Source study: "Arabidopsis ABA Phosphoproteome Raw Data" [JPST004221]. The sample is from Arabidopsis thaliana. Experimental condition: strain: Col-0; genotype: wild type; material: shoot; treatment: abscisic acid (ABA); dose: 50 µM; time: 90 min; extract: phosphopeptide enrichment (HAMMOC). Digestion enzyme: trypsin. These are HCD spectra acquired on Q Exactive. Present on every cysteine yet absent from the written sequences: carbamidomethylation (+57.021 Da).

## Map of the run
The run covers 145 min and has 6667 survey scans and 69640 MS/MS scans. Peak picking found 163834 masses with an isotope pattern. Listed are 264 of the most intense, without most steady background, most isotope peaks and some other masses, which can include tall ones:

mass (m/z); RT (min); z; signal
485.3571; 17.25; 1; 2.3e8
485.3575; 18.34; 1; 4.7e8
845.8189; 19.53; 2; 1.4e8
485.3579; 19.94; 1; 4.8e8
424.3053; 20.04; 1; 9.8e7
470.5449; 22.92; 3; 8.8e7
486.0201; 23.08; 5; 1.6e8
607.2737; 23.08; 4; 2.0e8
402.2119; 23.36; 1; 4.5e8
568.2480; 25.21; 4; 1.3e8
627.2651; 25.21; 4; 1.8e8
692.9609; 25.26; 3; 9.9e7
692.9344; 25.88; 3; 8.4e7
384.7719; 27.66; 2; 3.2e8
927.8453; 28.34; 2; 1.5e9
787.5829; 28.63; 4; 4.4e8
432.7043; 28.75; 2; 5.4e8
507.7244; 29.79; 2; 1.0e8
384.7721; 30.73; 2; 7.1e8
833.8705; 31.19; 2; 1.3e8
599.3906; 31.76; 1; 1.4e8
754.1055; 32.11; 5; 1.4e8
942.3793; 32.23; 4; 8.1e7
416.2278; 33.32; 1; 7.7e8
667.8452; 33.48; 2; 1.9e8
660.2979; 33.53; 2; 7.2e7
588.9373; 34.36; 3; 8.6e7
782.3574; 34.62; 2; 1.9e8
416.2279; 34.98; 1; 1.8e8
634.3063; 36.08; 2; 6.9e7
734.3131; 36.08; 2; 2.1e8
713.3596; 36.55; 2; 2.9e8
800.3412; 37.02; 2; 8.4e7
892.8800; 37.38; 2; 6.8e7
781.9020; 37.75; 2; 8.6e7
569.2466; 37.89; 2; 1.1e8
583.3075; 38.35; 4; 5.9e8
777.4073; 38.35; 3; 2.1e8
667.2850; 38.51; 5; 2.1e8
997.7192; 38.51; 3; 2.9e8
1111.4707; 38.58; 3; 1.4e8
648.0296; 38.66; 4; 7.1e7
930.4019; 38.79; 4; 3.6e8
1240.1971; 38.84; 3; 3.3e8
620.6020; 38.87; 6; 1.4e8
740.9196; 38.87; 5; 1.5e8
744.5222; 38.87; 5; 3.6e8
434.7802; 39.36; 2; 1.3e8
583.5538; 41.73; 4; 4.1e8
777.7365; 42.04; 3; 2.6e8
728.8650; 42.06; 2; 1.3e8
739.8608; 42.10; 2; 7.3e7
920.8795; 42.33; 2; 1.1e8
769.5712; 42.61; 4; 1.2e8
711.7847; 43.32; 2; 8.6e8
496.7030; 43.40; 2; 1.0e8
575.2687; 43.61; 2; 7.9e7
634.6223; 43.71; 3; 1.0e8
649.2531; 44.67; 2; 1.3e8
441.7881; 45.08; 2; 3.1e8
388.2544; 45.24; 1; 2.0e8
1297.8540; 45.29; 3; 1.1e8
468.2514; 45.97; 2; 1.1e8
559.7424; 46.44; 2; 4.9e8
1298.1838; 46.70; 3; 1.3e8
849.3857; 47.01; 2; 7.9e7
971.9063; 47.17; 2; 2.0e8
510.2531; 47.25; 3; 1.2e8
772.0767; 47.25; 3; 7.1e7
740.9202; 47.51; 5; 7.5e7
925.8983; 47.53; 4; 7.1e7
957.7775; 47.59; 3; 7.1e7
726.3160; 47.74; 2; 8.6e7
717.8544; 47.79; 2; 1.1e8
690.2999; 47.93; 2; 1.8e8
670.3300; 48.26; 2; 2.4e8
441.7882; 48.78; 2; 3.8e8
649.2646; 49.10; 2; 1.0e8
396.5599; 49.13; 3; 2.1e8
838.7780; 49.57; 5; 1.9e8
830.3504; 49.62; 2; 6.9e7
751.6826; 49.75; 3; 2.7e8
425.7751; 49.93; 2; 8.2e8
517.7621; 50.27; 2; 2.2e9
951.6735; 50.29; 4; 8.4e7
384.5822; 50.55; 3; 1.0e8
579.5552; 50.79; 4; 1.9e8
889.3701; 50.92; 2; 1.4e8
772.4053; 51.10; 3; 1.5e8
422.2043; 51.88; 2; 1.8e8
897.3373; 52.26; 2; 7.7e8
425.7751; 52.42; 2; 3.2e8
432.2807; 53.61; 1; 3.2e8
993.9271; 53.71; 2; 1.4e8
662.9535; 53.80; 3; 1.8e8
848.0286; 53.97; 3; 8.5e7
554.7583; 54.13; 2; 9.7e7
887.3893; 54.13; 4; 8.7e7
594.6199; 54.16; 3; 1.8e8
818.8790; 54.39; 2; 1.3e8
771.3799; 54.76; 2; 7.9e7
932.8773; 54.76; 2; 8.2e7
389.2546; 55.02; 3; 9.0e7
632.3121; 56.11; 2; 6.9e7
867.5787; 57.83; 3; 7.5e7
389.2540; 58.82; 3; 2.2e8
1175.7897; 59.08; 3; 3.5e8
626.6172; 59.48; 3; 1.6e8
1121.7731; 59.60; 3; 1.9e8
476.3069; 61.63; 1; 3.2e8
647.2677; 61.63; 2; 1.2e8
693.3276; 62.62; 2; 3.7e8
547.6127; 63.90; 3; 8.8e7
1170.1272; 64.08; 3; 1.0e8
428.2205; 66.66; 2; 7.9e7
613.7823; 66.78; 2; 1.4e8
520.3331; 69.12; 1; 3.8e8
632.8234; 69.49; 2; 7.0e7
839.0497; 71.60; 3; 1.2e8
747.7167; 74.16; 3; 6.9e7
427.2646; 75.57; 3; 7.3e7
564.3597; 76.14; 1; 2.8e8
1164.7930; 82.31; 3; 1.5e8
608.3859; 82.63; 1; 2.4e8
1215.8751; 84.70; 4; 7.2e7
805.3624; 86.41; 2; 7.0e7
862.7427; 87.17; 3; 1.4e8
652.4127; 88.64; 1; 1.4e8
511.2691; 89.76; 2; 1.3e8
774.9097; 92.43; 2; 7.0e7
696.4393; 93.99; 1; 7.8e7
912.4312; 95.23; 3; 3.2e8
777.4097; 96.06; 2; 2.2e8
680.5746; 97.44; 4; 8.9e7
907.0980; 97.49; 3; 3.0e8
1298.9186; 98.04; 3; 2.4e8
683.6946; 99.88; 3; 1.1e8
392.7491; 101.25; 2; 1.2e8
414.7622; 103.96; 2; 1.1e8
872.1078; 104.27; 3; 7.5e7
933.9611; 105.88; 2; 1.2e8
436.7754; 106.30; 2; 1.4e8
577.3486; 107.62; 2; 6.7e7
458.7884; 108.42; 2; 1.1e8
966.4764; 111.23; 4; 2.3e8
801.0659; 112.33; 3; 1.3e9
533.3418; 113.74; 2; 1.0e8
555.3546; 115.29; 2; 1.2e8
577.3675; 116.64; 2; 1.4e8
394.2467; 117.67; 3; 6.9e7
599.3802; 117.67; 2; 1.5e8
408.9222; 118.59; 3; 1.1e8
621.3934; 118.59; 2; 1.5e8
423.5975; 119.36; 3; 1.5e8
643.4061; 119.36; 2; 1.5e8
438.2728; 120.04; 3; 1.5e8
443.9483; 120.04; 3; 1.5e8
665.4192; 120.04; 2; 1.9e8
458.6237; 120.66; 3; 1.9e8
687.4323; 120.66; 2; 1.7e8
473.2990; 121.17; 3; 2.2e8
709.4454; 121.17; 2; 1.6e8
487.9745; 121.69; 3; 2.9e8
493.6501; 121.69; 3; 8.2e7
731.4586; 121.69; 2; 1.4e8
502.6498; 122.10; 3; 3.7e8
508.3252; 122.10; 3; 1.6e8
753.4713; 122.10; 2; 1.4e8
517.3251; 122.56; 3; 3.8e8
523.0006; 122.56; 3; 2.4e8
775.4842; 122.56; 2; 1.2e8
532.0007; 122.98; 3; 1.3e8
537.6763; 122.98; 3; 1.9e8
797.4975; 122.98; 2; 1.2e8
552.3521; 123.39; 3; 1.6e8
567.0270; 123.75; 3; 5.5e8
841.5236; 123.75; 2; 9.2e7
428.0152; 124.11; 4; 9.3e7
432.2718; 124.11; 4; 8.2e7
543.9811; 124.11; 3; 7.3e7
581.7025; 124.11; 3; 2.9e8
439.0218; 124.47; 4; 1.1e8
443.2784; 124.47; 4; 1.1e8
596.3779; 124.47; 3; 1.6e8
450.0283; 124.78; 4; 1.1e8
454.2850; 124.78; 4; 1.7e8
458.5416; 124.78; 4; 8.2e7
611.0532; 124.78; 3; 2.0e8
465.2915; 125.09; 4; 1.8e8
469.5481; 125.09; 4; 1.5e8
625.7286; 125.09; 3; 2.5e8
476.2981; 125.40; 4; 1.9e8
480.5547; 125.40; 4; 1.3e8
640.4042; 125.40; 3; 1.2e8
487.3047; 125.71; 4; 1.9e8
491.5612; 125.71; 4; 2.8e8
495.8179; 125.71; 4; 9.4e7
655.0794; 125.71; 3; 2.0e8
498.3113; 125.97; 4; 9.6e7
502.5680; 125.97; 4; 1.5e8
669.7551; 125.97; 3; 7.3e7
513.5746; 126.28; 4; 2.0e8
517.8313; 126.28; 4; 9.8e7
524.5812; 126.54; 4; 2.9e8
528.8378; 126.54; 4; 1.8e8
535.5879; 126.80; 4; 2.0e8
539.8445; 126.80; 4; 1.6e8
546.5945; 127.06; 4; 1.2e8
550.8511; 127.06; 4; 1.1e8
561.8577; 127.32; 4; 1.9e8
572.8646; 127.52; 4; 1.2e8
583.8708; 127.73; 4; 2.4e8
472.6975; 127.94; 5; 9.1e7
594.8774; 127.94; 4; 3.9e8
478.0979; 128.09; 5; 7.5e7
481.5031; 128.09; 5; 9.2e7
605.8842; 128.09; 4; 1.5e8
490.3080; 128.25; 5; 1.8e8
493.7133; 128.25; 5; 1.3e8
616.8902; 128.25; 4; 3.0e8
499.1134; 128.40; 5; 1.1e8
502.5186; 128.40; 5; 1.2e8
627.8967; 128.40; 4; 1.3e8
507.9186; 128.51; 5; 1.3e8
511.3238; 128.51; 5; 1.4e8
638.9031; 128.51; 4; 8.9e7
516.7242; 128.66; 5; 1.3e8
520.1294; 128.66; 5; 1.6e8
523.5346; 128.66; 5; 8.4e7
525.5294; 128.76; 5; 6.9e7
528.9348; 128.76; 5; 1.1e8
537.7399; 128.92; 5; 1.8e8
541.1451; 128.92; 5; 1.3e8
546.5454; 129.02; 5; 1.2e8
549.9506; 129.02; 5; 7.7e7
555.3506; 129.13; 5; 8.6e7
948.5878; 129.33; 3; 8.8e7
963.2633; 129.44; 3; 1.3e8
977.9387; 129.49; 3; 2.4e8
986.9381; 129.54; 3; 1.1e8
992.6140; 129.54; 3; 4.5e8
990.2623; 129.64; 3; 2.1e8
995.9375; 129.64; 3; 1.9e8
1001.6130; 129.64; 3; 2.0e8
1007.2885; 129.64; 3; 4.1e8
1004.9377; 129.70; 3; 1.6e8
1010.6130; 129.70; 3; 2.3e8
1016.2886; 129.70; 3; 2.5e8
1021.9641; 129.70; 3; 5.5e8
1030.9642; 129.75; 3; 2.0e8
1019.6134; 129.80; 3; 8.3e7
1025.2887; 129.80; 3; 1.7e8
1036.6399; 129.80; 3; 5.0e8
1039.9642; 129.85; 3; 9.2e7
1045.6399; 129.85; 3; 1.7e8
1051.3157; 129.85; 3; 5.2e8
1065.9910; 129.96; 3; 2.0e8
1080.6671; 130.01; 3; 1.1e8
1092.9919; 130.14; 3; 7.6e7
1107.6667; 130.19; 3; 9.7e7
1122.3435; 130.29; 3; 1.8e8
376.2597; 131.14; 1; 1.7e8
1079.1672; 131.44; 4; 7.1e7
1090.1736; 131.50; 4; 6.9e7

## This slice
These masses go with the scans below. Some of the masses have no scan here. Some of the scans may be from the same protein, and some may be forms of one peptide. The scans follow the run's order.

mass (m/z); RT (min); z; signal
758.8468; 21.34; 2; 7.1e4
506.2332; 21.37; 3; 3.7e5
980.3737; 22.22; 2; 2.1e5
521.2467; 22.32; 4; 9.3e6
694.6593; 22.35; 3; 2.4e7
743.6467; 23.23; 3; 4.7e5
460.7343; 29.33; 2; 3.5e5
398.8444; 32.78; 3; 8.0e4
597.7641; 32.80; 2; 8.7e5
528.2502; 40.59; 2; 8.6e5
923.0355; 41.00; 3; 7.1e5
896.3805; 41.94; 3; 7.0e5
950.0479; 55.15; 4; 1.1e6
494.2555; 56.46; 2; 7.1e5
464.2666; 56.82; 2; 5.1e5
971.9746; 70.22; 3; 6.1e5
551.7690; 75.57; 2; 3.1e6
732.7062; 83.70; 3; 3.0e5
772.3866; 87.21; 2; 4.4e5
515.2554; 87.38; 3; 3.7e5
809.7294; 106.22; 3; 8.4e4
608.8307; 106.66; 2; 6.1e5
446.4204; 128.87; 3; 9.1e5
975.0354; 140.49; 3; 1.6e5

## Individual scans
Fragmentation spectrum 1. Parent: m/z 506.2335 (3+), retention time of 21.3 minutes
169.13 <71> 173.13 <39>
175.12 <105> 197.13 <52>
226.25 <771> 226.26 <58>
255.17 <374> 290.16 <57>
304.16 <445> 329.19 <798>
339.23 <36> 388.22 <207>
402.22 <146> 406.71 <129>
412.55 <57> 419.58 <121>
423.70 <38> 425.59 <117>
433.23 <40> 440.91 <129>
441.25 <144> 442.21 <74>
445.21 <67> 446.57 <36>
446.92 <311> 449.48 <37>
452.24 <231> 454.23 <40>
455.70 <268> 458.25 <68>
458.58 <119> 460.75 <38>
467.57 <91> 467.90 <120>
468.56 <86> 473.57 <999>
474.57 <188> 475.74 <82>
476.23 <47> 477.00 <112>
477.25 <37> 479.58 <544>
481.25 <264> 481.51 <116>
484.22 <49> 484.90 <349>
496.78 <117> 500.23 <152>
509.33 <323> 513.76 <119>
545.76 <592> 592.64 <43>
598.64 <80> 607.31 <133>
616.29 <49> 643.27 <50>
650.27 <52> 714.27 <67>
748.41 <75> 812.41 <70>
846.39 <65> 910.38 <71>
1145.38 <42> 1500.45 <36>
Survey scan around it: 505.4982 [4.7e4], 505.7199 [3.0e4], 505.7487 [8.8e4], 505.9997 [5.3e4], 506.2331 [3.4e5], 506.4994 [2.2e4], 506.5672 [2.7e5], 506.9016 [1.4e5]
Assignments:
ion	m/z
internal-PV-CO	169.13
y1+	175.12
internal-PV	197.13
b4-H3PO4++	255.17
b4++	304.16
y3+	329.19
b6++	402.22
y8-H3PO4++	406.71
y8-CH4SO++	423.70
y8++	455.70
precursor-H3PO4+++	473.57
b7++	475.74
precursor-CH4SO+++	484.90
precursor-H2O+++	500.23
b4-H3PO4+	509.33
b9-H3PO4++	545.76
b4+	607.31
y6-H3PO4+	616.29
y6-CH4SO+	650.27
y6+	714.27
y8-H3PO4+	812.41
y8-CH4SO+	846.39
y8+	910.38
Possible identities:
1. LRRT(ph)PVM(ox)GT(ph)PGR - confident
From: hypothetical protein (At2g44600, A0A178VUY8)

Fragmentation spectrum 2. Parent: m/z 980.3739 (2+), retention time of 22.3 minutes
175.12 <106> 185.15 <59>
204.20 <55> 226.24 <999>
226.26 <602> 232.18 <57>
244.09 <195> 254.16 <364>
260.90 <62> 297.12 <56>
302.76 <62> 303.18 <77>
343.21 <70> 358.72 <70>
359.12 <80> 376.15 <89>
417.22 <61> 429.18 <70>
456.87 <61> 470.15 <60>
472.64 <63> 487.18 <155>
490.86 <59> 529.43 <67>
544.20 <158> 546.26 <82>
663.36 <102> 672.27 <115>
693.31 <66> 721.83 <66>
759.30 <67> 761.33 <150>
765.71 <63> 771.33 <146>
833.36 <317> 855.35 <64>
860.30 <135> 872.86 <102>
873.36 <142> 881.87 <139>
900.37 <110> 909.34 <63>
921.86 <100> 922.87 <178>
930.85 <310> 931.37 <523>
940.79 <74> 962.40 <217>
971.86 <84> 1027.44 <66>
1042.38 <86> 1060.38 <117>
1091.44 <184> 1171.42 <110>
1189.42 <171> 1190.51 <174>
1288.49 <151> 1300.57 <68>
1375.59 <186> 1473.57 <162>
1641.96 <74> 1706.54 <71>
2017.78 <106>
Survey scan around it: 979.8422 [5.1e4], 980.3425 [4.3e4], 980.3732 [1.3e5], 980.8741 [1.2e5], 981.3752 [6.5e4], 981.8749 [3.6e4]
Assignments:
ion	m/z
y1+	175.12
b2+	244.09
y2+	303.18
b3+	359.12
y3+	417.22
internal-QDQG	429.18
b4-NH3+	470.15
b4+	487.18
b5+	544.20
y4+	546.26
y5+	693.31
b7+	771.33
y7-H3PO4+	833.36
y6+	860.30
b8+	900.37
y8-H3PO4+	962.40
precursor-NH3++	971.86
y8+	1060.38
y9-H3PO4+	1091.44
y9-H2O+	1171.42
y9+	1189.42
y10-H3PO4+	1190.51
y10+	1288.49
y12-H3PO4+	1375.59
y12+	1473.57
Possible identities:
1. DQDQGQVEEAS(ph)M(ox)ENQR - confident
From: Trihelix transcription factor GTL2 (At5g28300, Q8H181)

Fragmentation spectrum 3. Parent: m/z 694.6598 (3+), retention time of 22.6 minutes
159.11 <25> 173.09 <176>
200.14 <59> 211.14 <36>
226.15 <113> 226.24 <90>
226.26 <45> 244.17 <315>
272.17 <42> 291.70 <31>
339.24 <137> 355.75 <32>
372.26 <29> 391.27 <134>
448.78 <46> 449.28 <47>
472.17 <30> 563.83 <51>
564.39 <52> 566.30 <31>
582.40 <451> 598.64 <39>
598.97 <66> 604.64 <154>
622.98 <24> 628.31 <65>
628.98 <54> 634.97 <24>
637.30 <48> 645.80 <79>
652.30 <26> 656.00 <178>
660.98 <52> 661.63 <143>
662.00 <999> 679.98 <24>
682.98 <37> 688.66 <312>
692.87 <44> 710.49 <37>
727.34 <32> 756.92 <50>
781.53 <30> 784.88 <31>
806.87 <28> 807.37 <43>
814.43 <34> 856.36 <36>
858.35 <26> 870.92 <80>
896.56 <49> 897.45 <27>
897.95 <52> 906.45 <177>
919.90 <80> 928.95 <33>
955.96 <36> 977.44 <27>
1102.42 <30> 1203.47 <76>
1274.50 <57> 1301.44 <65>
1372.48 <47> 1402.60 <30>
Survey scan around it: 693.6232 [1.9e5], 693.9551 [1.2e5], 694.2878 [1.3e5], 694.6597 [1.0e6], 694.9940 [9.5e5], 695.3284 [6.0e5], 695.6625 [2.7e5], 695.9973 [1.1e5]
Assignments:
ion	m/z
b2+	173.09
internal-AK	200.14
internal-PL	211.14
y2-H2O+	226.15
y2+	244.17
y5++	291.70
internal-KPL	339.24
y6++	355.75
y3+	372.26
y7++	391.27
y8++	448.78
y8++ isotope	449.28
b5-H3PO4+	472.17
y10++	563.83
y5+	582.40
y16+++	637.30
y17+++	660.98
precursor-H3PO4+++	662.00
precursor-H2O+++	688.66
y12++	692.87
y6+	710.49
y13++	756.92
y7+	781.53
b15-H3PO4++	806.87
b15-H3PO4++ isotope	807.37
y14++	814.43
b8-H3PO4+	858.35
b16-H3PO4++	870.92
y8+	896.56
y16-H3PO4++	906.45
b16++	919.90
b11-H3PO4+	1203.47
b12-H3PO4+	1274.50
b11+	1301.44
b12+	1372.48
b13-H3PO4+	1402.60
Possible identities:
1. TADS(ph)DKEETEDAKPLKPK - confident
From: hypothetical protein (AT9943_LOCUS16530, A0A7G2F229)

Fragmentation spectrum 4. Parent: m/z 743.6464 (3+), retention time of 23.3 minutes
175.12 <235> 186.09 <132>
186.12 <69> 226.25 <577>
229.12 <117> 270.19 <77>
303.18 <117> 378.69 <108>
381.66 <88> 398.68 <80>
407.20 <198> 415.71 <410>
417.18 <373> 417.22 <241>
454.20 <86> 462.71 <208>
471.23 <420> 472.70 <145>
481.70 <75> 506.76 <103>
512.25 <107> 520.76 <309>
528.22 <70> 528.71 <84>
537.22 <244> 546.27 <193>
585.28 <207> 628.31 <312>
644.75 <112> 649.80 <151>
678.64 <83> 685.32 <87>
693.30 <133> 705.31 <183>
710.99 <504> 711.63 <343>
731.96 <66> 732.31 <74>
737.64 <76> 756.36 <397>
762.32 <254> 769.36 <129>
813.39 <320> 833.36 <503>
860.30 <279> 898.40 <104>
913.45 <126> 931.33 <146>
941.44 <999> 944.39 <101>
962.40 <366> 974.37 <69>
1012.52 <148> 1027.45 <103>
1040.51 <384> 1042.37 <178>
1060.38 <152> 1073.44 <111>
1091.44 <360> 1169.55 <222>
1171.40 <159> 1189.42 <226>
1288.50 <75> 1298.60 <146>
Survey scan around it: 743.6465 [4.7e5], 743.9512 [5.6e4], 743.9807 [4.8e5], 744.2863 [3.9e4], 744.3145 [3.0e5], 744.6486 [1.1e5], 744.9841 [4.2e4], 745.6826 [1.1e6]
Relative to scan 2, this peptide measures about 269.18 Da heavier. The peaks in common include scan 2's y2+, y3+, y4+, y5+, y6+, y8+, y9+ and y10+. Shifted by that mass: that scan's b3+ to 628.31 (b5+ here), b4+ to 756.36 (b6+ here), b5+ to 813.39 (b7+ here), b7+ to 1040.51 (b9+ here), b8+ to 1169.55 (b10+ here).
Assignments:
ion	m/z
y1+	175.12
internal-QG	186.09
internal-VE	229.12
b2+	270.19
y2+	303.18
b6++	378.69
y6-H3PO4++	381.66
b7-NH3++	398.68
b7++	407.20
y7-H3PO4++	417.18
y3+	417.22
b8-NH3++	462.71
b8++	471.23
y8-H3PO4++	481.70
b9-NH3++	512.25
b9++	520.76
y4+	546.27
b10++	585.28
b5+	628.31
y10++	644.75
b11++	649.80
b12++	685.32
y5+	693.30
precursor-H3PO4+++	710.99
precursor-H2O+++	737.64
b6+	756.36
y6-H3PO4+	762.32
b7+	813.39
y7-H3PO4+	833.36
y6+	860.30
a8+	913.45
y7+	931.33
b8+	941.44
y8-H3PO4+	962.40
a9+	1012.52
b9+	1040.51
y8-H2O+	1042.37
y8+	1060.38
y9-H3PO4+	1091.44
b10+	1169.55
y9-H2O+	1171.40
y9+	1189.42
y10+	1288.50
b11+	1298.60
Possible identities:
1. LRDQDQGQVEEAS(ph)M(ox)ENQR - confident
From: Trihelix transcription factor GTL2 (At5g28300, Q8H181)

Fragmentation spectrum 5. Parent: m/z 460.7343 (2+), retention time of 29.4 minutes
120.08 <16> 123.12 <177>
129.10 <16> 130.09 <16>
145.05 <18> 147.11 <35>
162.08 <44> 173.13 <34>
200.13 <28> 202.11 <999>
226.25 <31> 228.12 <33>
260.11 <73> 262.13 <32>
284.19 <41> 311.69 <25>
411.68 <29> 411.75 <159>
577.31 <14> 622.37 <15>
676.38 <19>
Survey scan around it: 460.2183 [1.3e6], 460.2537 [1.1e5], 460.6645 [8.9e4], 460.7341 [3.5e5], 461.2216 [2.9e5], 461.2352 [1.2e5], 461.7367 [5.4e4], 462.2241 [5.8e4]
Assignments:
ion	m/z
y1-H2O+	129.10
y1-NH3+	130.09
y1+	147.11
a2+	173.13
y6-H3PO4++	311.69
precursor-H3PO4++	411.75
b6-H3PO4+	577.31
y6-H3PO4+	622.37
b7-H3PO4+	676.38
Possible identities:
1. SIS(ph)HGLVK - probable
2. S(ph)ISHGLVK - unlikely
The peaks do not settle the modification site.
From: hypothetical protein (AT9943_LOCUS15123, A0A7G2F1N4)

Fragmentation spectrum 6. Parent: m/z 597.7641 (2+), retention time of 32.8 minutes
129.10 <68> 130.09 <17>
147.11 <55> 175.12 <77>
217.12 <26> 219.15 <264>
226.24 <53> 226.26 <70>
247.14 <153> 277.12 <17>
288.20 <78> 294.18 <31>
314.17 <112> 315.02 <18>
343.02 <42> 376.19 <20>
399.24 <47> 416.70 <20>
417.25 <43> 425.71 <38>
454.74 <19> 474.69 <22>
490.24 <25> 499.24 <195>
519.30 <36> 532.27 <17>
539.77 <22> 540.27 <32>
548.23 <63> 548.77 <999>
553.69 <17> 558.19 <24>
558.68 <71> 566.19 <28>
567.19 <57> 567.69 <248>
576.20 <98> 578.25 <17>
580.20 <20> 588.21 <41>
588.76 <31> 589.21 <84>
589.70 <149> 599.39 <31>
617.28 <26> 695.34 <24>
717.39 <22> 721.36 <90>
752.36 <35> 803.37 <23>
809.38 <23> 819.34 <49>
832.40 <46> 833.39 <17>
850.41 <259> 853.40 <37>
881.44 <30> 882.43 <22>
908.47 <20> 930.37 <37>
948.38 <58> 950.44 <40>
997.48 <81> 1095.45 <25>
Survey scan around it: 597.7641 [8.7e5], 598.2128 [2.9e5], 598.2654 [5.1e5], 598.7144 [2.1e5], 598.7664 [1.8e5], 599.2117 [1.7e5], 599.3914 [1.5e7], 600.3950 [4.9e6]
Assignments:
ion	m/z
y1-H2O+	129.10
y1-NH3+	130.09
y1+	147.11
a2+	219.15
b2+	247.14
internal-FE	277.12
y2+	294.18
b3+	376.19
y7-H3PO4++	425.71
y7++	474.69
y8-H3PO4++	499.24
y4-H3PO4+	519.30
y8++	548.23
precursor-H3PO4++	548.77
b5+	578.25
precursor-H2O++	588.76
y4+	617.28
y6-H3PO4+	721.36
b7-H3PO4+	803.37
y6+	819.34
y7-H3PO4+	850.41
y7-H2O+	930.37
y7+	948.38
b8-H3PO4+	950.44
y8-H3PO4+	997.48
y8+	1095.45
Possible identities:
1. VFESDRS(ph)FK - confident
From: hypothetical protein (At2g44600, A0A178VUY8)

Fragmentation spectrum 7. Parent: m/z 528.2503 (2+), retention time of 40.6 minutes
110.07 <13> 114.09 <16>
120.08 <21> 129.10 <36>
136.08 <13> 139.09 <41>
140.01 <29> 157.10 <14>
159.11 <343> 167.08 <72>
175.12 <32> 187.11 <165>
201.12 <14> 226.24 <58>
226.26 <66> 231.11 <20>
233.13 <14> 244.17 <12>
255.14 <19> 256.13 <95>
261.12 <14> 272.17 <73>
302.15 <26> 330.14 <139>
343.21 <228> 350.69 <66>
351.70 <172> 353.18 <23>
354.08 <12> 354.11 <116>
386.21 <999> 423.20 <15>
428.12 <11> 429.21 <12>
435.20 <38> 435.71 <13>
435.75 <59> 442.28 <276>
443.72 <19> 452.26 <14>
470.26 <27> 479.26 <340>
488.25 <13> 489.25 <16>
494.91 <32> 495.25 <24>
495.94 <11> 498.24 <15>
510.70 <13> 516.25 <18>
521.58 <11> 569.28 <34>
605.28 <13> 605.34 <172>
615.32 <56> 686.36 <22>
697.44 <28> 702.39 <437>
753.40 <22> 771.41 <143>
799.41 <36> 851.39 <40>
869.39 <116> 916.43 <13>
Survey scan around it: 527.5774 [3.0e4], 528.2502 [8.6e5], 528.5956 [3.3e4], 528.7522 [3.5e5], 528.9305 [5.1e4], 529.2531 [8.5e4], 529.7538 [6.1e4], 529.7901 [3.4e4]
Assignments:
ion	m/z
Y immonium	136.08
a2+	159.11
y1+	175.12
b2+	187.11
internal-PY-CO	233.13
y2-NH3+	255.14
b3-H3PO4+	256.13
internal-PY	261.12
y2+	272.17
y3+	343.21
y6++	351.70
b4-H3PO4+	353.18
b3+	354.11
y7-H3PO4++	386.21
internal-S(ph)PY	428.12
y7++	435.20
y8-H3PO4++	435.75
y4+	442.28
precursor-H3PO4++	479.26
b5-H3PO4+	516.25
y5+	605.34
b6-H3PO4+	615.32
b7-H3PO4+	686.36
y6+	702.39
y7-H3PO4+	771.41
y7-H2O+	851.39
y7+	869.39
Possible identities:
1. SVS(ph)PYVAPR - confident
From: hypothetical protein (At2g44600, A0A178VUY8)

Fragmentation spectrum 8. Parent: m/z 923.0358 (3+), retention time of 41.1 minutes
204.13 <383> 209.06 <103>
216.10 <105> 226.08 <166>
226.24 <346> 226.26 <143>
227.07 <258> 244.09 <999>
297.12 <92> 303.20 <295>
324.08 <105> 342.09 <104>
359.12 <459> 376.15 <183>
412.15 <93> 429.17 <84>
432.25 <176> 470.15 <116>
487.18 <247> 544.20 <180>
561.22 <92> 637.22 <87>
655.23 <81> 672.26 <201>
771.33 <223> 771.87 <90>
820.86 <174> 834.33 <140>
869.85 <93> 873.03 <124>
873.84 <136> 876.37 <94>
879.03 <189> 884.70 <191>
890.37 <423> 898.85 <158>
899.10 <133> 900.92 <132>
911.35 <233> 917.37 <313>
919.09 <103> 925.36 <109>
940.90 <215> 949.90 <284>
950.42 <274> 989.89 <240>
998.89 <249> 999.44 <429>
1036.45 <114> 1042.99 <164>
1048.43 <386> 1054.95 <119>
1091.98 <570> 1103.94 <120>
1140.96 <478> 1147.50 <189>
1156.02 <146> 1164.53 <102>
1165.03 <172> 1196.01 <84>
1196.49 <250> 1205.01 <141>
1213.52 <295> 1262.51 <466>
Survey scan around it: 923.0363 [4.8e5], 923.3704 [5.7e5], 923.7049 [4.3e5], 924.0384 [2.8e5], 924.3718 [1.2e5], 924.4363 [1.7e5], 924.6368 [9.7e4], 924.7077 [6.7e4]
Compared with scan 2, this peptide measures about 807.35 Da heavier. Shared peaks include scan 2's b2+, b3+, b4+, b5+ and b7+.
Assignments:
ion	m/z
y2+	204.13
a2+	216.10
b2-H2O+	226.08
b2-NH3+	227.07
b2+	244.09
y3+	303.20
b3-NH3+	342.09
b3+	359.12
internal-QDQG	429.17
y4+	432.25
b4-NH3+	470.15
b4+	487.18
b5+	544.20
b6-NH3+	655.23
b6+	672.26
b7+	771.33
y14-H3PO4++	820.86
y13++	834.33
y14++	869.85
precursor-H3PO4+++	890.37
precursor-NH3+++	917.37
y15-H2O++	925.36
y16-H3PO4++	949.90
y16-H2O++	989.89
y16++	998.89
y17-H3PO4++	999.44
y17++	1048.43
y19-H3PO4++	1091.98
y18-NH3++	1103.94
y19++	1140.96
y20-H3PO4++	1156.02
y20-NH3++	1196.49
y21-H3PO4++	1213.52
y21++	1262.51
Possible identities:
1. DQDQGQVEEAS(ph)M(ox)ENQRNS(ph)IEVGK - confident
From: Trihelix transcription factor GTL2 (At5g28300, Q8H181)

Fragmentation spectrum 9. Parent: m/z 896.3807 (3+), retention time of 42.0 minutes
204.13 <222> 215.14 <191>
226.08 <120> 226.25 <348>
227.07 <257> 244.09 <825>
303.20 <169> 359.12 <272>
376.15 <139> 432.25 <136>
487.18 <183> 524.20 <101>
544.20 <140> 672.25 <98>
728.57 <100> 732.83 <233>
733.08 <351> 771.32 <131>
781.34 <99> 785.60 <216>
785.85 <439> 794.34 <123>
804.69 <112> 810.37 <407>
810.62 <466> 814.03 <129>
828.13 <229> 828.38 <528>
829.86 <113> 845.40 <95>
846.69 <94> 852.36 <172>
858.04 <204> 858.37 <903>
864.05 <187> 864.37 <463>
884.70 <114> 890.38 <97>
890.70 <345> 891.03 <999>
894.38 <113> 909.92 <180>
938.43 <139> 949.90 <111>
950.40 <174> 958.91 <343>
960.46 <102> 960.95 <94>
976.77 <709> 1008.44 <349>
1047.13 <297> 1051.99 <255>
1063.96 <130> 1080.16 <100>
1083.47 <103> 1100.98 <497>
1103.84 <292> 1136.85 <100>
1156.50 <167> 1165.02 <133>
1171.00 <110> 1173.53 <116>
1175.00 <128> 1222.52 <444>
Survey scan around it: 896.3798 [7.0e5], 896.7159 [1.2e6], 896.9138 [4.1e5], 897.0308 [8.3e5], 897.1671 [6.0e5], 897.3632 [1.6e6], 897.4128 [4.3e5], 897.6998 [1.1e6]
Compared with scan 8, the neutral mass is about 79.97 Da lighter. Recurring here: scan 8's b3+, b4+, b5+, b6+, b7+, y2+, y3+ and y4+. Shifted by that mass, divided by the ion's charge: scan 8's y13++ to 794.34, y14++ to 829.86, y16++ to 958.91, y17++ to 1008.44, y19++ to 1100.98.
Assignments:
ion	m/z
y2+	204.13
b2-H2O+	226.08
b2-NH3+	227.07
b2+	244.09
y3+	303.20
b3+	359.12
y4+	432.25
b4+	487.18
b5+	544.20
b6+	672.25
b7+	771.32
y13++	794.34
y14++	829.86
y15-H3PO4++	845.40
y22+++	858.04
precursor-H2O+++	890.38
precursor-NH3+++	890.70
y15++	894.38
y16-H3PO4++	909.92
y16-H2O++	949.90
y16-NH3++	950.40
y16++	958.91
y17++	1008.44
y19-H3PO4++	1051.99
y18-NH3++	1063.96
y19++	1100.98
y20-NH3++	1156.50
y21-H3PO4++	1173.53
y21++	1222.52
Possible identities:
1. DQDQGQVEEASM(ox)ENQRNS(ph)IEVGK - likely
2. DQDQGQVEEAS(ph)M(ox)ENQRNSIEVGK - unlikely
The peaks do not settle the modification site.
From: Trihelix transcription factor GTL2 (At5g28300, Q8H181)

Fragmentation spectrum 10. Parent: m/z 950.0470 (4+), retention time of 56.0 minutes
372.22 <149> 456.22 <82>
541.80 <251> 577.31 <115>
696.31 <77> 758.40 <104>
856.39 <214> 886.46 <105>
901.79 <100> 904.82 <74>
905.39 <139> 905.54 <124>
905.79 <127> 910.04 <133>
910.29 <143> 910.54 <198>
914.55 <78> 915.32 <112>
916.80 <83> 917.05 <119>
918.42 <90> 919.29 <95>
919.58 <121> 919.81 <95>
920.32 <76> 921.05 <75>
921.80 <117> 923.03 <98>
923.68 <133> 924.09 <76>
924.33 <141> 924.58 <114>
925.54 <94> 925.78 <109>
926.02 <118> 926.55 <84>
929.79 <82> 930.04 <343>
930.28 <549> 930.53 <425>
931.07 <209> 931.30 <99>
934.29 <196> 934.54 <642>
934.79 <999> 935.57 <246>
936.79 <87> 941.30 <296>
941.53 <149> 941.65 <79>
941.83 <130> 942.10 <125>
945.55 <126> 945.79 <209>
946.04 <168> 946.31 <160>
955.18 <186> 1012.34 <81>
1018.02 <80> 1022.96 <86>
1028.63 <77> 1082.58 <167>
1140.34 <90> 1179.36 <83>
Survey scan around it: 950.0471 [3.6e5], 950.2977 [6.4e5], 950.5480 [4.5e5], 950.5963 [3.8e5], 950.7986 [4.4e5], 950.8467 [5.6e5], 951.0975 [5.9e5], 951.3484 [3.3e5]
Assignments: none
Possible identities: unknown

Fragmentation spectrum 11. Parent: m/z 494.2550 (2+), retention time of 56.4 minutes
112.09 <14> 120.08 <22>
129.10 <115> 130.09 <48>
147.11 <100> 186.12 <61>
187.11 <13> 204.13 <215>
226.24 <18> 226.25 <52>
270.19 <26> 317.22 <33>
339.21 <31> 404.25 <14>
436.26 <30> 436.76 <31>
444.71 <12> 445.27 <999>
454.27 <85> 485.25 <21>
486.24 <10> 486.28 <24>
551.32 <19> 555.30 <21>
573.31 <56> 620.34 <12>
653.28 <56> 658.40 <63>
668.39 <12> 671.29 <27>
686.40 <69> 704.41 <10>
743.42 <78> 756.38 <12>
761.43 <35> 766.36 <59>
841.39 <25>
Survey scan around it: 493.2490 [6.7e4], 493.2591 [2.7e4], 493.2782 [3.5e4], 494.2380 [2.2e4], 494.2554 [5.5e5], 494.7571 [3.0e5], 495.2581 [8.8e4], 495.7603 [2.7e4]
Assignments:
ion	m/z
R-NH3 immonium	112.09
F immonium	120.08
y1-H2O+	129.10
y1-NH3+	130.09
y1+	147.11
y2-H2O+	186.12
y2-NH3+	187.11
y2+	204.13
b2+	270.19
y3+	317.22
b3-H3PO4+	339.21
y4+	404.25
precursor-H3PO4++	445.27
precursor-H2O++	485.25
b4-H3PO4+	486.28
y5+	551.32
b5-H3PO4+	573.31
y6-H3PO4+	620.34
b5-H2O+	653.28
b5+	671.29
b6-H3PO4+	686.40
b7-H3PO4+	743.42
b6-H2O+	766.36
b7+	841.39
Possible identities:
1. RLS(ph)FSIGK - confident
From: hypothetical protein (AT9943_LOCUS8015, A0A7G2EFV3)

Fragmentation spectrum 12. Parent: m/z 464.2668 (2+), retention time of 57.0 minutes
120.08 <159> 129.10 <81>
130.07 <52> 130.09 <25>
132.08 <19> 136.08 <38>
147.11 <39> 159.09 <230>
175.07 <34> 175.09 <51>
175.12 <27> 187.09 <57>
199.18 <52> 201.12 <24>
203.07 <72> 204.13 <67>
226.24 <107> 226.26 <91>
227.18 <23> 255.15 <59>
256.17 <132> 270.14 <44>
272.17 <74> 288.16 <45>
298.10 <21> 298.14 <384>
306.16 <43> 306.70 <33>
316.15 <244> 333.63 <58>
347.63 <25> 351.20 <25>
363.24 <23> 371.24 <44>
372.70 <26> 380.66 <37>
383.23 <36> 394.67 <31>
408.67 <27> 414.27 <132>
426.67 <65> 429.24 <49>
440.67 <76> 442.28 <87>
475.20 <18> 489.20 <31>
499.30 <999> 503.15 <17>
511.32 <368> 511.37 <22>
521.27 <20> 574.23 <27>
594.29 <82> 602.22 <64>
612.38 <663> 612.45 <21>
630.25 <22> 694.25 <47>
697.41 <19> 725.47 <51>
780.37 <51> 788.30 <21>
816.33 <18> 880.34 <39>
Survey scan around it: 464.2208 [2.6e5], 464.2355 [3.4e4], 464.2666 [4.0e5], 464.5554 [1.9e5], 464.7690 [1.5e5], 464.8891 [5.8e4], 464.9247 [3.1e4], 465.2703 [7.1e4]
Assignments:
ion	m/z
a2+	175.07
y1+	175.12
internal-II-CO	199.18
internal-SI	201.12
b2+	203.07
internal-II	227.18
y2-NH3+	255.15
y2+	272.17
a3+	288.16
b3-H2O+	298.14
y6++	306.70
b3+	316.15
y7++	363.24
y3+	371.24
b4+	429.24
y4+	442.28
y5+	499.30
y6+	612.38
y7+	725.47
Possible identities:
1. DSIIGAVPR - confident
From: Thioredoxin M4, chloroplastic (At3g15360, Q9SEU6)

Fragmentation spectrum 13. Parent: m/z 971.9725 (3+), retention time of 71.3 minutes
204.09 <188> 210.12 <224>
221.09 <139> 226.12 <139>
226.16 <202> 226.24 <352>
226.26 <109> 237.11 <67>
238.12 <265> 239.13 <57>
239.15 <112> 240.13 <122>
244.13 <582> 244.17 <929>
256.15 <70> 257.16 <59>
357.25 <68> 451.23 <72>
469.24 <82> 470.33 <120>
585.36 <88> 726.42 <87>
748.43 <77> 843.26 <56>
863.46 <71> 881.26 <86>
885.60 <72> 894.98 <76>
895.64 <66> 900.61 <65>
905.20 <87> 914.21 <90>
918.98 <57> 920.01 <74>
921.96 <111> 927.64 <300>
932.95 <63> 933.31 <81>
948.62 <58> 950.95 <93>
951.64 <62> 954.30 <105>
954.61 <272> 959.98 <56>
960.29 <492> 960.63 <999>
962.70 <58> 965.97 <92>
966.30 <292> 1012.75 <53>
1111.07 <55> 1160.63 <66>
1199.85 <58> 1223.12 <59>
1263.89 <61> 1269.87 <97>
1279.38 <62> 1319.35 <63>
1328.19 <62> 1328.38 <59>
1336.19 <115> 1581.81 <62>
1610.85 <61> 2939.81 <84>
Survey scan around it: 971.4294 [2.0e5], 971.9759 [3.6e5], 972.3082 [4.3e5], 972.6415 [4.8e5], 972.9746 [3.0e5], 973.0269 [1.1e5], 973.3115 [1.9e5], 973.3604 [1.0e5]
Assignments: none
Possible identities: none found

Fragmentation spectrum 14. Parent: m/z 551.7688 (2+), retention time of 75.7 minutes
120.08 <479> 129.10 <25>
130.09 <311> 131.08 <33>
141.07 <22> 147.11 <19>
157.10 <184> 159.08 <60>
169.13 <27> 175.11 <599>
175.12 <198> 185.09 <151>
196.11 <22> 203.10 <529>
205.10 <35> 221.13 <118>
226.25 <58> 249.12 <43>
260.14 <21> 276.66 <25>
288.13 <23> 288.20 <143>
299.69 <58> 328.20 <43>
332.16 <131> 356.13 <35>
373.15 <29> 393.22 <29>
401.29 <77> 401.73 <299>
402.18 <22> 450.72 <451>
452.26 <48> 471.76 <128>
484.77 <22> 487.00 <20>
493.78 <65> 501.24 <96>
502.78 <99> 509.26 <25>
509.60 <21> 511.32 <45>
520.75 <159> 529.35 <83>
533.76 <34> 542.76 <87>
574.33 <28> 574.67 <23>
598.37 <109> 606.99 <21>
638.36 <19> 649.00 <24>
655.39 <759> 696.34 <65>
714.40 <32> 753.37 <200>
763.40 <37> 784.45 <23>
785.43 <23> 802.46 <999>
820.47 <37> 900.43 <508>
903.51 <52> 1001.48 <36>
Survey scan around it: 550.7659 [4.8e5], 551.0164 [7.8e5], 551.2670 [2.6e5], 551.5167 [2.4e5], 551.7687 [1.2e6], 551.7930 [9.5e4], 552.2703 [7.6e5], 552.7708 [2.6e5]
Assignments:
ion	m/z
F immonium	120.08
a2+	175.11
y1+	175.12
b2-H2O+	185.09
b2+	203.10
internal-FG	205.10
internal-TF-CO	221.13
internal-TF	249.12
y2+	288.20
y5-H3PO4++	299.69
y6-H3PO4++	328.20
b3-H2O+	332.16
y3+	401.29
y7-H3PO4++	401.73
y7++	450.72
y8-H3PO4++	452.26
y8++	501.24
precursor-H3PO4++	502.78
y4+	529.35
precursor-H2O++	542.76
y5-H3PO4+	598.37
y6-H3PO4+	655.39
y5+	696.34
y6+	753.37
y7-H3PO4+	802.46
y7+	900.43
y8-H3PO4+	903.51
y8+	1001.48
Possible identities:
1. TTFGS(ph)QILR - confident
From: Chloride channel protein CLC-c (CLC-C, Q96282)

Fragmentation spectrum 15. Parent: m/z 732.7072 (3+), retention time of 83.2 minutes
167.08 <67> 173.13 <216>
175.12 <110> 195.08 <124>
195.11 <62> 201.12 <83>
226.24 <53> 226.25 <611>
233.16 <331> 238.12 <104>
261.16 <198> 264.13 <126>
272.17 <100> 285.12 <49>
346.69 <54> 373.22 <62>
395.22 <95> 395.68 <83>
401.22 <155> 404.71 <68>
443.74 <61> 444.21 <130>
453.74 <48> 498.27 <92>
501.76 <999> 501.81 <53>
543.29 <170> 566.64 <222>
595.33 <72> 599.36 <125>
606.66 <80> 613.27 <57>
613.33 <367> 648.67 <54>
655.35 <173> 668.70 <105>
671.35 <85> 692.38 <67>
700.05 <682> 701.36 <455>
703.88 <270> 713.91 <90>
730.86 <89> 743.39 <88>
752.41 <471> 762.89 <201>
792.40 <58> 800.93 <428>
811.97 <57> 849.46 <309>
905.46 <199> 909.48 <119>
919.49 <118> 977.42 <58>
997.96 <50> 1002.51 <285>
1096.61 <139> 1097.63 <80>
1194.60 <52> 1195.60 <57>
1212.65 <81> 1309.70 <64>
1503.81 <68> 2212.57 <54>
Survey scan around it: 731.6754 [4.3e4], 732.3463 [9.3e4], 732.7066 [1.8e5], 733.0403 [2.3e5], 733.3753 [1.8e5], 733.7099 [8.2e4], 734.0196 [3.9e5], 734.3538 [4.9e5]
Assignments:
ion	m/z
y1+	175.12
internal-PP	195.11
a2+	233.16
b2+	261.16
b4-H3PO4+	401.22
y7++	404.71
b5-H3PO4+	498.27
y9++	501.76
y5+	543.29
b6-H3PO4+	595.33
internal-PPPPPL	599.36
y12++	655.35
y6+	671.35
b7-H3PO4+	692.38
precursor-H3PO4+++	700.05
y13++	703.88
y14++	752.41
y15++	800.93
y16++	849.46
y8+	905.46
y18-H3PO4++	919.49
y9+	1002.51
b11-H3PO4+	1096.61
b11+	1194.60
b11+ isotope	1195.60
y11+	1212.65
y12+	1309.70
y14+	1503.81
Possible identities:
1. FIAS(ph)PPPPPPLPPHQPAAER - confident
From: Trihelix transcription factor GTL2 (At5g28300, Q8H181)

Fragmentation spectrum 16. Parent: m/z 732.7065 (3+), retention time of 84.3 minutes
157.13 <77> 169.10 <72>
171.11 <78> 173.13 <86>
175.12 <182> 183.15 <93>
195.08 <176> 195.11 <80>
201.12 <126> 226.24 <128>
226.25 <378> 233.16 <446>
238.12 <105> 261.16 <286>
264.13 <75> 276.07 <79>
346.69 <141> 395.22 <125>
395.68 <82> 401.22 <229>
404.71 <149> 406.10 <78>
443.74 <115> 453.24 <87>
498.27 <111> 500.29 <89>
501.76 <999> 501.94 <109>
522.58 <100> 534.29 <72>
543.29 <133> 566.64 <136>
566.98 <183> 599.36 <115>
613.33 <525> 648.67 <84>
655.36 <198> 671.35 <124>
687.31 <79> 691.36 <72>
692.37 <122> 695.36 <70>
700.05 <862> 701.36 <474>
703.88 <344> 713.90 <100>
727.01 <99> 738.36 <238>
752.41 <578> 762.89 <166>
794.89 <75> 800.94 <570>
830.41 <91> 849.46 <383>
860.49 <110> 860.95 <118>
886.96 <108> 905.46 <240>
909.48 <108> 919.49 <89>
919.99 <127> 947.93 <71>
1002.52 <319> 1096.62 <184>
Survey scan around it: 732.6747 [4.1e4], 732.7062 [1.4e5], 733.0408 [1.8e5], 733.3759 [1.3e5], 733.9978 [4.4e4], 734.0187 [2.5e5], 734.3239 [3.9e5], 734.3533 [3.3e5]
Same precursor as scan 15. Recurring here: that scan's y8+, y9+, y9++, y12++, y13++, y14++, y15++ and y16++.
Assignments:
ion	m/z
internal-PA	169.10
y1+	175.12
internal-PP	195.11
a2+	233.16
b2+	261.16
b4-H3PO4+	401.22
y7++	404.71
y8++	453.24
b5-H3PO4+	498.27
y9++	501.76
y5+	543.29
internal-PPPPPL	599.36
y12++	655.36
y6+	671.35
b7-H3PO4+	692.37
y13-NH3++	695.36
precursor-H3PO4+++	700.05
y13++	703.88
y14++	752.41
y15++	800.94
y16++	849.46
y8+	905.46
y18-H3PO4++	919.49
y18-H3PO4++ isotope	919.99
y9+	1002.52
b11-H3PO4+	1096.62
Possible identities:
1. FIAS(ph)PPPPPPLPPHQPAAER - confident
From: Trihelix transcription factor GTL2 (At5g28300, Q8H181)

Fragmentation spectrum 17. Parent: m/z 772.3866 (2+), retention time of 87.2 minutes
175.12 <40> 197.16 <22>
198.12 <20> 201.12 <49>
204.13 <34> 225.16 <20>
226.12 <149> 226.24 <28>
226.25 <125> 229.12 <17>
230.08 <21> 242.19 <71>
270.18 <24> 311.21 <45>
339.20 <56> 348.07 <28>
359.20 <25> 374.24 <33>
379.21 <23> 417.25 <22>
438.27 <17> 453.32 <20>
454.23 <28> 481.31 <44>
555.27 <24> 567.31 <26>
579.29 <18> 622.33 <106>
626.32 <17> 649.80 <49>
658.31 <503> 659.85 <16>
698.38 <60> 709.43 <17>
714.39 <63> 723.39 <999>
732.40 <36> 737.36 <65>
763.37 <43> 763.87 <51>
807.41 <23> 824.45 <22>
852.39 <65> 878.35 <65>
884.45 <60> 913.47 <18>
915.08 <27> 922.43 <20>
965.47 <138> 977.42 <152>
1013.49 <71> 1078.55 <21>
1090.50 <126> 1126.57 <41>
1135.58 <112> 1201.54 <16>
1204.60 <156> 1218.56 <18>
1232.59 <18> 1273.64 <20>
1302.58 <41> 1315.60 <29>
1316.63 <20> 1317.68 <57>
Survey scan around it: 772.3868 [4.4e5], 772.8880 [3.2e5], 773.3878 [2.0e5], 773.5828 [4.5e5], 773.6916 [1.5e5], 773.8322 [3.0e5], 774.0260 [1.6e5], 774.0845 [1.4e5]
Assignments:
ion	m/z
y1+	175.12
internal-LD-CO	201.12
b2-NH3+	225.16
internal-LD	229.12
b2+	242.19
b3-H3PO4+	311.21
y3+	379.21
b5-H3PO4+	481.31
b5+	579.29
y6+	622.33
b7-H3PO4+	709.43
precursor-H3PO4++	723.39
y7+	737.36
precursor-H2O++	763.37
precursor-NH3++	763.87
b7+	807.41
b8-H3PO4+	824.45
y8+	852.39
b8+	922.43
y9+	965.47
y10+	1078.55
y11+	1135.58
y12-H3PO4+	1204.60
y12+	1302.58
y13-H3PO4+	1317.68
Possible identities:
1. KIS(ph)GILDDGSVGFR - probable
From: Chloride channel protein CLC-c (CLC-C, Q96282)

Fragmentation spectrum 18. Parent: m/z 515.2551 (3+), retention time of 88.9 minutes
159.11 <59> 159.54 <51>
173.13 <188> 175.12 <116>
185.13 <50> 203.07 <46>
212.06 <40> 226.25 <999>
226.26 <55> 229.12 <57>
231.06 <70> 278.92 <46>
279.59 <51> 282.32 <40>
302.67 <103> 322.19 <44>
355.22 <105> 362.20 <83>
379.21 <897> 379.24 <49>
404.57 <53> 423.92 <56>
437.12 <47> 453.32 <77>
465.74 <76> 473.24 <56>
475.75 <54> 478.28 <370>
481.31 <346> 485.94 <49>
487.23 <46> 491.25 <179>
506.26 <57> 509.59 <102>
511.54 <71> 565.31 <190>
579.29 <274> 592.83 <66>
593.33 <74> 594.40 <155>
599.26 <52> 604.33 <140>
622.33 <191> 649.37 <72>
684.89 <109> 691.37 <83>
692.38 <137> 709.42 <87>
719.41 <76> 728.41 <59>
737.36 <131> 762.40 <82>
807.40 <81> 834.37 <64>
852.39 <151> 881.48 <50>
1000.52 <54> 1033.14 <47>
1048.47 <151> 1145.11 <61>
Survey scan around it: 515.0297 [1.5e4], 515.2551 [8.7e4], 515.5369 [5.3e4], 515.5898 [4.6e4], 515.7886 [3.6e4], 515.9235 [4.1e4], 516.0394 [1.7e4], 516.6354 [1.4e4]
The same neutral mass as scan 17, at another charge, but 2 min later. Recurring here: that scan's b5+, b7+, y1+, y3+, y6+, y7+ and y8+.
Assignments:
ion	m/z
y1+	175.12
internal-DD-CO	203.07
internal-LD	229.12
internal-DD	231.06
y6-H2O++	302.67
y2+	322.19
b7-H3PO4++	355.22
y3+	379.21
y4+	478.28
b5-H3PO4+	481.31
precursor-NH3+++	509.59
y5+	565.31
b5+	579.29
b6-H3PO4+	594.40
y6-H2O+	604.33
y6+	622.33
b6+	692.38
y7+	737.36
b7+	807.40
y8-H2O+	834.37
y8+	852.39
b9-H3PO4+	881.48
b10-H2O+	1048.47
Possible identities:
1. KIS(ph)GILDDGSVGFR - confident
From: Chloride channel protein CLC-c (CLC-C, Q96282)

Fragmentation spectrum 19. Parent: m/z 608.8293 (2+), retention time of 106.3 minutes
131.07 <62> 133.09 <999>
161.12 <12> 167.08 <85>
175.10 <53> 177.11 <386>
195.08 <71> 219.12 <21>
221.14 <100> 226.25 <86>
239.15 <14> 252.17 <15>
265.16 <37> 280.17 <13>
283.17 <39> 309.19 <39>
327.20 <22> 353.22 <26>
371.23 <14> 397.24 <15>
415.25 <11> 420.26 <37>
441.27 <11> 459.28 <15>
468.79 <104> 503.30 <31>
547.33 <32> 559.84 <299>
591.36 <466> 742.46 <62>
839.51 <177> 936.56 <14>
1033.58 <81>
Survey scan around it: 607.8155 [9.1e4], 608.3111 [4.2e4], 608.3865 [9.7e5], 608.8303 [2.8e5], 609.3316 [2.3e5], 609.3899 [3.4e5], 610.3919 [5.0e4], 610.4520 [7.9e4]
Assignments:
ion	m/z
b3-H3PO4+	280.17
y7++	420.26
y8++	468.79
precursor-H3PO4++	559.84
y6+	742.46
y7+	839.51
y8+	936.56
Possible identities:
1. IS(ph)PPPLLFPR - probable
From: hypothetical protein (At2g44600, A0A178VUY8)

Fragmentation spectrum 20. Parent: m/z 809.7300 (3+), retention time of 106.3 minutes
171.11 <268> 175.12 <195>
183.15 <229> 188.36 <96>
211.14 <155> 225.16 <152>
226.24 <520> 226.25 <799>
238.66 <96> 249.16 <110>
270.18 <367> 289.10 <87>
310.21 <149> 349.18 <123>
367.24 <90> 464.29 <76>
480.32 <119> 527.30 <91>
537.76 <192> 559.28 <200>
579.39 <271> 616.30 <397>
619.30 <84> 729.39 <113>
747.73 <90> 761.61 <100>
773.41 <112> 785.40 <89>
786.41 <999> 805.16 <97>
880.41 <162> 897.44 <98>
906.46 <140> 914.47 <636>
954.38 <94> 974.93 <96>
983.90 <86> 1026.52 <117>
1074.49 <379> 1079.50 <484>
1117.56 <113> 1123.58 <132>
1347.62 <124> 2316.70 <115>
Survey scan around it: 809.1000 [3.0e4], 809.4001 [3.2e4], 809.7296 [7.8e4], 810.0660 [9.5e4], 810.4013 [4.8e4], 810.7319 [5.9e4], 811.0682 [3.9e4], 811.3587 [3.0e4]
Assignments: none
Possible identities: no confident match

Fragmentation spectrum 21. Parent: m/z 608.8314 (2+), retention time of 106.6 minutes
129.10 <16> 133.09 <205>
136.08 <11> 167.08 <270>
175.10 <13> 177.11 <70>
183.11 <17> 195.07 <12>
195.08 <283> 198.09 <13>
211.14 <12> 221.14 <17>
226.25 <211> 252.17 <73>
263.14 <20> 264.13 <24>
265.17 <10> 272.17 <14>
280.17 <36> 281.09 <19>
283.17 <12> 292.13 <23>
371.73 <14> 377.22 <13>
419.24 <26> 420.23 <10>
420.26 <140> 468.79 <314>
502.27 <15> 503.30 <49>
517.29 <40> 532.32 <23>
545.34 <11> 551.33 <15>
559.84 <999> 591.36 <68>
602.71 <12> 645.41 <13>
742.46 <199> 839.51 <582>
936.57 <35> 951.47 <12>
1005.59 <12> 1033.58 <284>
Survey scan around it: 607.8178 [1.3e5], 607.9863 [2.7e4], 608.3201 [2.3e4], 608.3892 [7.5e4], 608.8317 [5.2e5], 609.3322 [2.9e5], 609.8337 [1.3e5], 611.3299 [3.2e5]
The same precursor as scan 19 and at about the same time. The peaks in common include scan 19's y6+, y7+, y7++, y8+ and y8++.
Assignments:
ion	m/z
b2-H3PO4+	183.11
internal-PL	211.14
y2+	272.17
b3-H3PO4+	280.17
b2+	281.09
y6++	371.73
b4-H3PO4+	377.22
y3+	419.24
y7++	420.26
y8++	468.79
y9-H3PO4++	503.30
y4+	532.32
precursor-H3PO4++	559.84
y5+	645.41
y6+	742.46
y7+	839.51
y8+	936.57
y9-H3PO4+	1005.59
Possible identities:
1. IS(ph)PPPLLFPR - confident
From: hypothetical protein (At2g44600, A0A178VUY8)

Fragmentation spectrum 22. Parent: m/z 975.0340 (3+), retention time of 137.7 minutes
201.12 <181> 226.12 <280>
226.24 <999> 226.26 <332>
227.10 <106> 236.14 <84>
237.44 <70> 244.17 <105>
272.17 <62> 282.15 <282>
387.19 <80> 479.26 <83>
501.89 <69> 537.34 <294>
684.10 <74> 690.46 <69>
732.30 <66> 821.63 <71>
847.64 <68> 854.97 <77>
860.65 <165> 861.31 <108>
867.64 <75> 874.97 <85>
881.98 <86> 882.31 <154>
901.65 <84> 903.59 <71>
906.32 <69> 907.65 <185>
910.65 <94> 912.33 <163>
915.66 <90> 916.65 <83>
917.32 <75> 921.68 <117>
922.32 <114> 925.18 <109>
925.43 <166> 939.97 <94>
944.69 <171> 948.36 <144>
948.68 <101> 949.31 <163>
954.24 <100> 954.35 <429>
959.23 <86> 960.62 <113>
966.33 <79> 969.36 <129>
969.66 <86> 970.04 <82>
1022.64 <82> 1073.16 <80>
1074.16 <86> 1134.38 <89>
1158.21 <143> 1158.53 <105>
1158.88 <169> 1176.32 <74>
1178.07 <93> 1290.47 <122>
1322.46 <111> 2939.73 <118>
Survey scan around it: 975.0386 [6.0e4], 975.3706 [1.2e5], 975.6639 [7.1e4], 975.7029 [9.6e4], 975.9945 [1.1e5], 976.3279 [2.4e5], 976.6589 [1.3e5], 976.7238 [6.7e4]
Assignments: none
Possible identities: unassigned

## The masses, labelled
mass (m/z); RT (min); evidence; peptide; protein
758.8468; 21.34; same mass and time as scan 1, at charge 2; LRRT(ph)PVM(ox)GT(ph)PGR; hypothetical protein (A0A178VUY8)
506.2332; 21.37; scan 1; LRRT(ph)PVM(ox)GT(ph)PGR; hypothetical protein (A0A178VUY8)
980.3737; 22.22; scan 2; DQDQGQVEEAS(ph)M(ox)ENQR; At5g28300
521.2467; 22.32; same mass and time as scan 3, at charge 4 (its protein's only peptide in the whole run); TADS(ph)DKEETEDAKPLKPK; hypothetical protein (A0A7G2F229) (rests on one peptide)
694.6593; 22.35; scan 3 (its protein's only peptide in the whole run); TADS(ph)DKEETEDAKPLKPK; hypothetical protein (A0A7G2F229) (rests on one peptide)
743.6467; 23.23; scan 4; LRDQDQGQVEEAS(ph)M(ox)ENQR; At5g28300
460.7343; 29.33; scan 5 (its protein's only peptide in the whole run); SIS(ph)HGLVK (site uncertain); hypothetical protein (A0A7G2F1N4) (rests on one peptide)
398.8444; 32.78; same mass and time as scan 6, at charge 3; VFESDRS(ph)FK; hypothetical protein (A0A178VUY8)
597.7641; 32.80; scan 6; VFESDRS(ph)FK; hypothetical protein (A0A178VUY8)
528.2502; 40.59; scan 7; SVS(ph)PYVAPR; hypothetical protein (A0A178VUY8)
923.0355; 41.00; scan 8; DQDQGQVEEAS(ph)M(ox)ENQRNS(ph)IEVGK; At5g28300
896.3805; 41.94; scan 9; DQDQGQVEEASM(ox)ENQRNS(ph)IEVGK (site uncertain); At5g28300
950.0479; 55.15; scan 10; not assigned; -
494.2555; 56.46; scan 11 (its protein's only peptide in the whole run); RLS(ph)FSIGK; hypothetical protein (A0A7G2EFV3) (rests on one peptide)
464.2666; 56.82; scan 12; DSIIGAVPR; At3g15360
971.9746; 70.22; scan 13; not assigned; -
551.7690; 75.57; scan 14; TTFGS(ph)QILR; CLC-C
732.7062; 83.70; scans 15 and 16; FIAS(ph)PPPPPPLPPHQPAAER; At5g28300
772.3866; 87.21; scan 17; KIS(ph)GILDDGSVGFR; CLC-C
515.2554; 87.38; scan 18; KIS(ph)GILDDGSVGFR; CLC-C
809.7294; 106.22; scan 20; not assigned; -
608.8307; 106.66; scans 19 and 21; IS(ph)PPPLLFPR; hypothetical protein (A0A178VUY8)
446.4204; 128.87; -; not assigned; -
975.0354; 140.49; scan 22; not assigned; -

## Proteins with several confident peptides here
- Scans 1, 6, 7, 19 and 21: 4 peptides of hypothetical protein (At2g44600, A0A178VUY8). These scans cover residues 47-65, 104-112 and 223-234 of its 313 residues.
- Scans 2, 4, 8, 9, 15 and 16: 4 peptides of Trihelix transcription factor GTL2 (At5g28300, Q8H181). These scans cover residues 13-32 and 237-261 of its 619 residues.
- Scans 14, 17 and 18: 2 peptides of Chloride channel protein CLC-c (CLC-C, Q96282). These scans cover residues 25-38 and 668-676 of its 779 residues.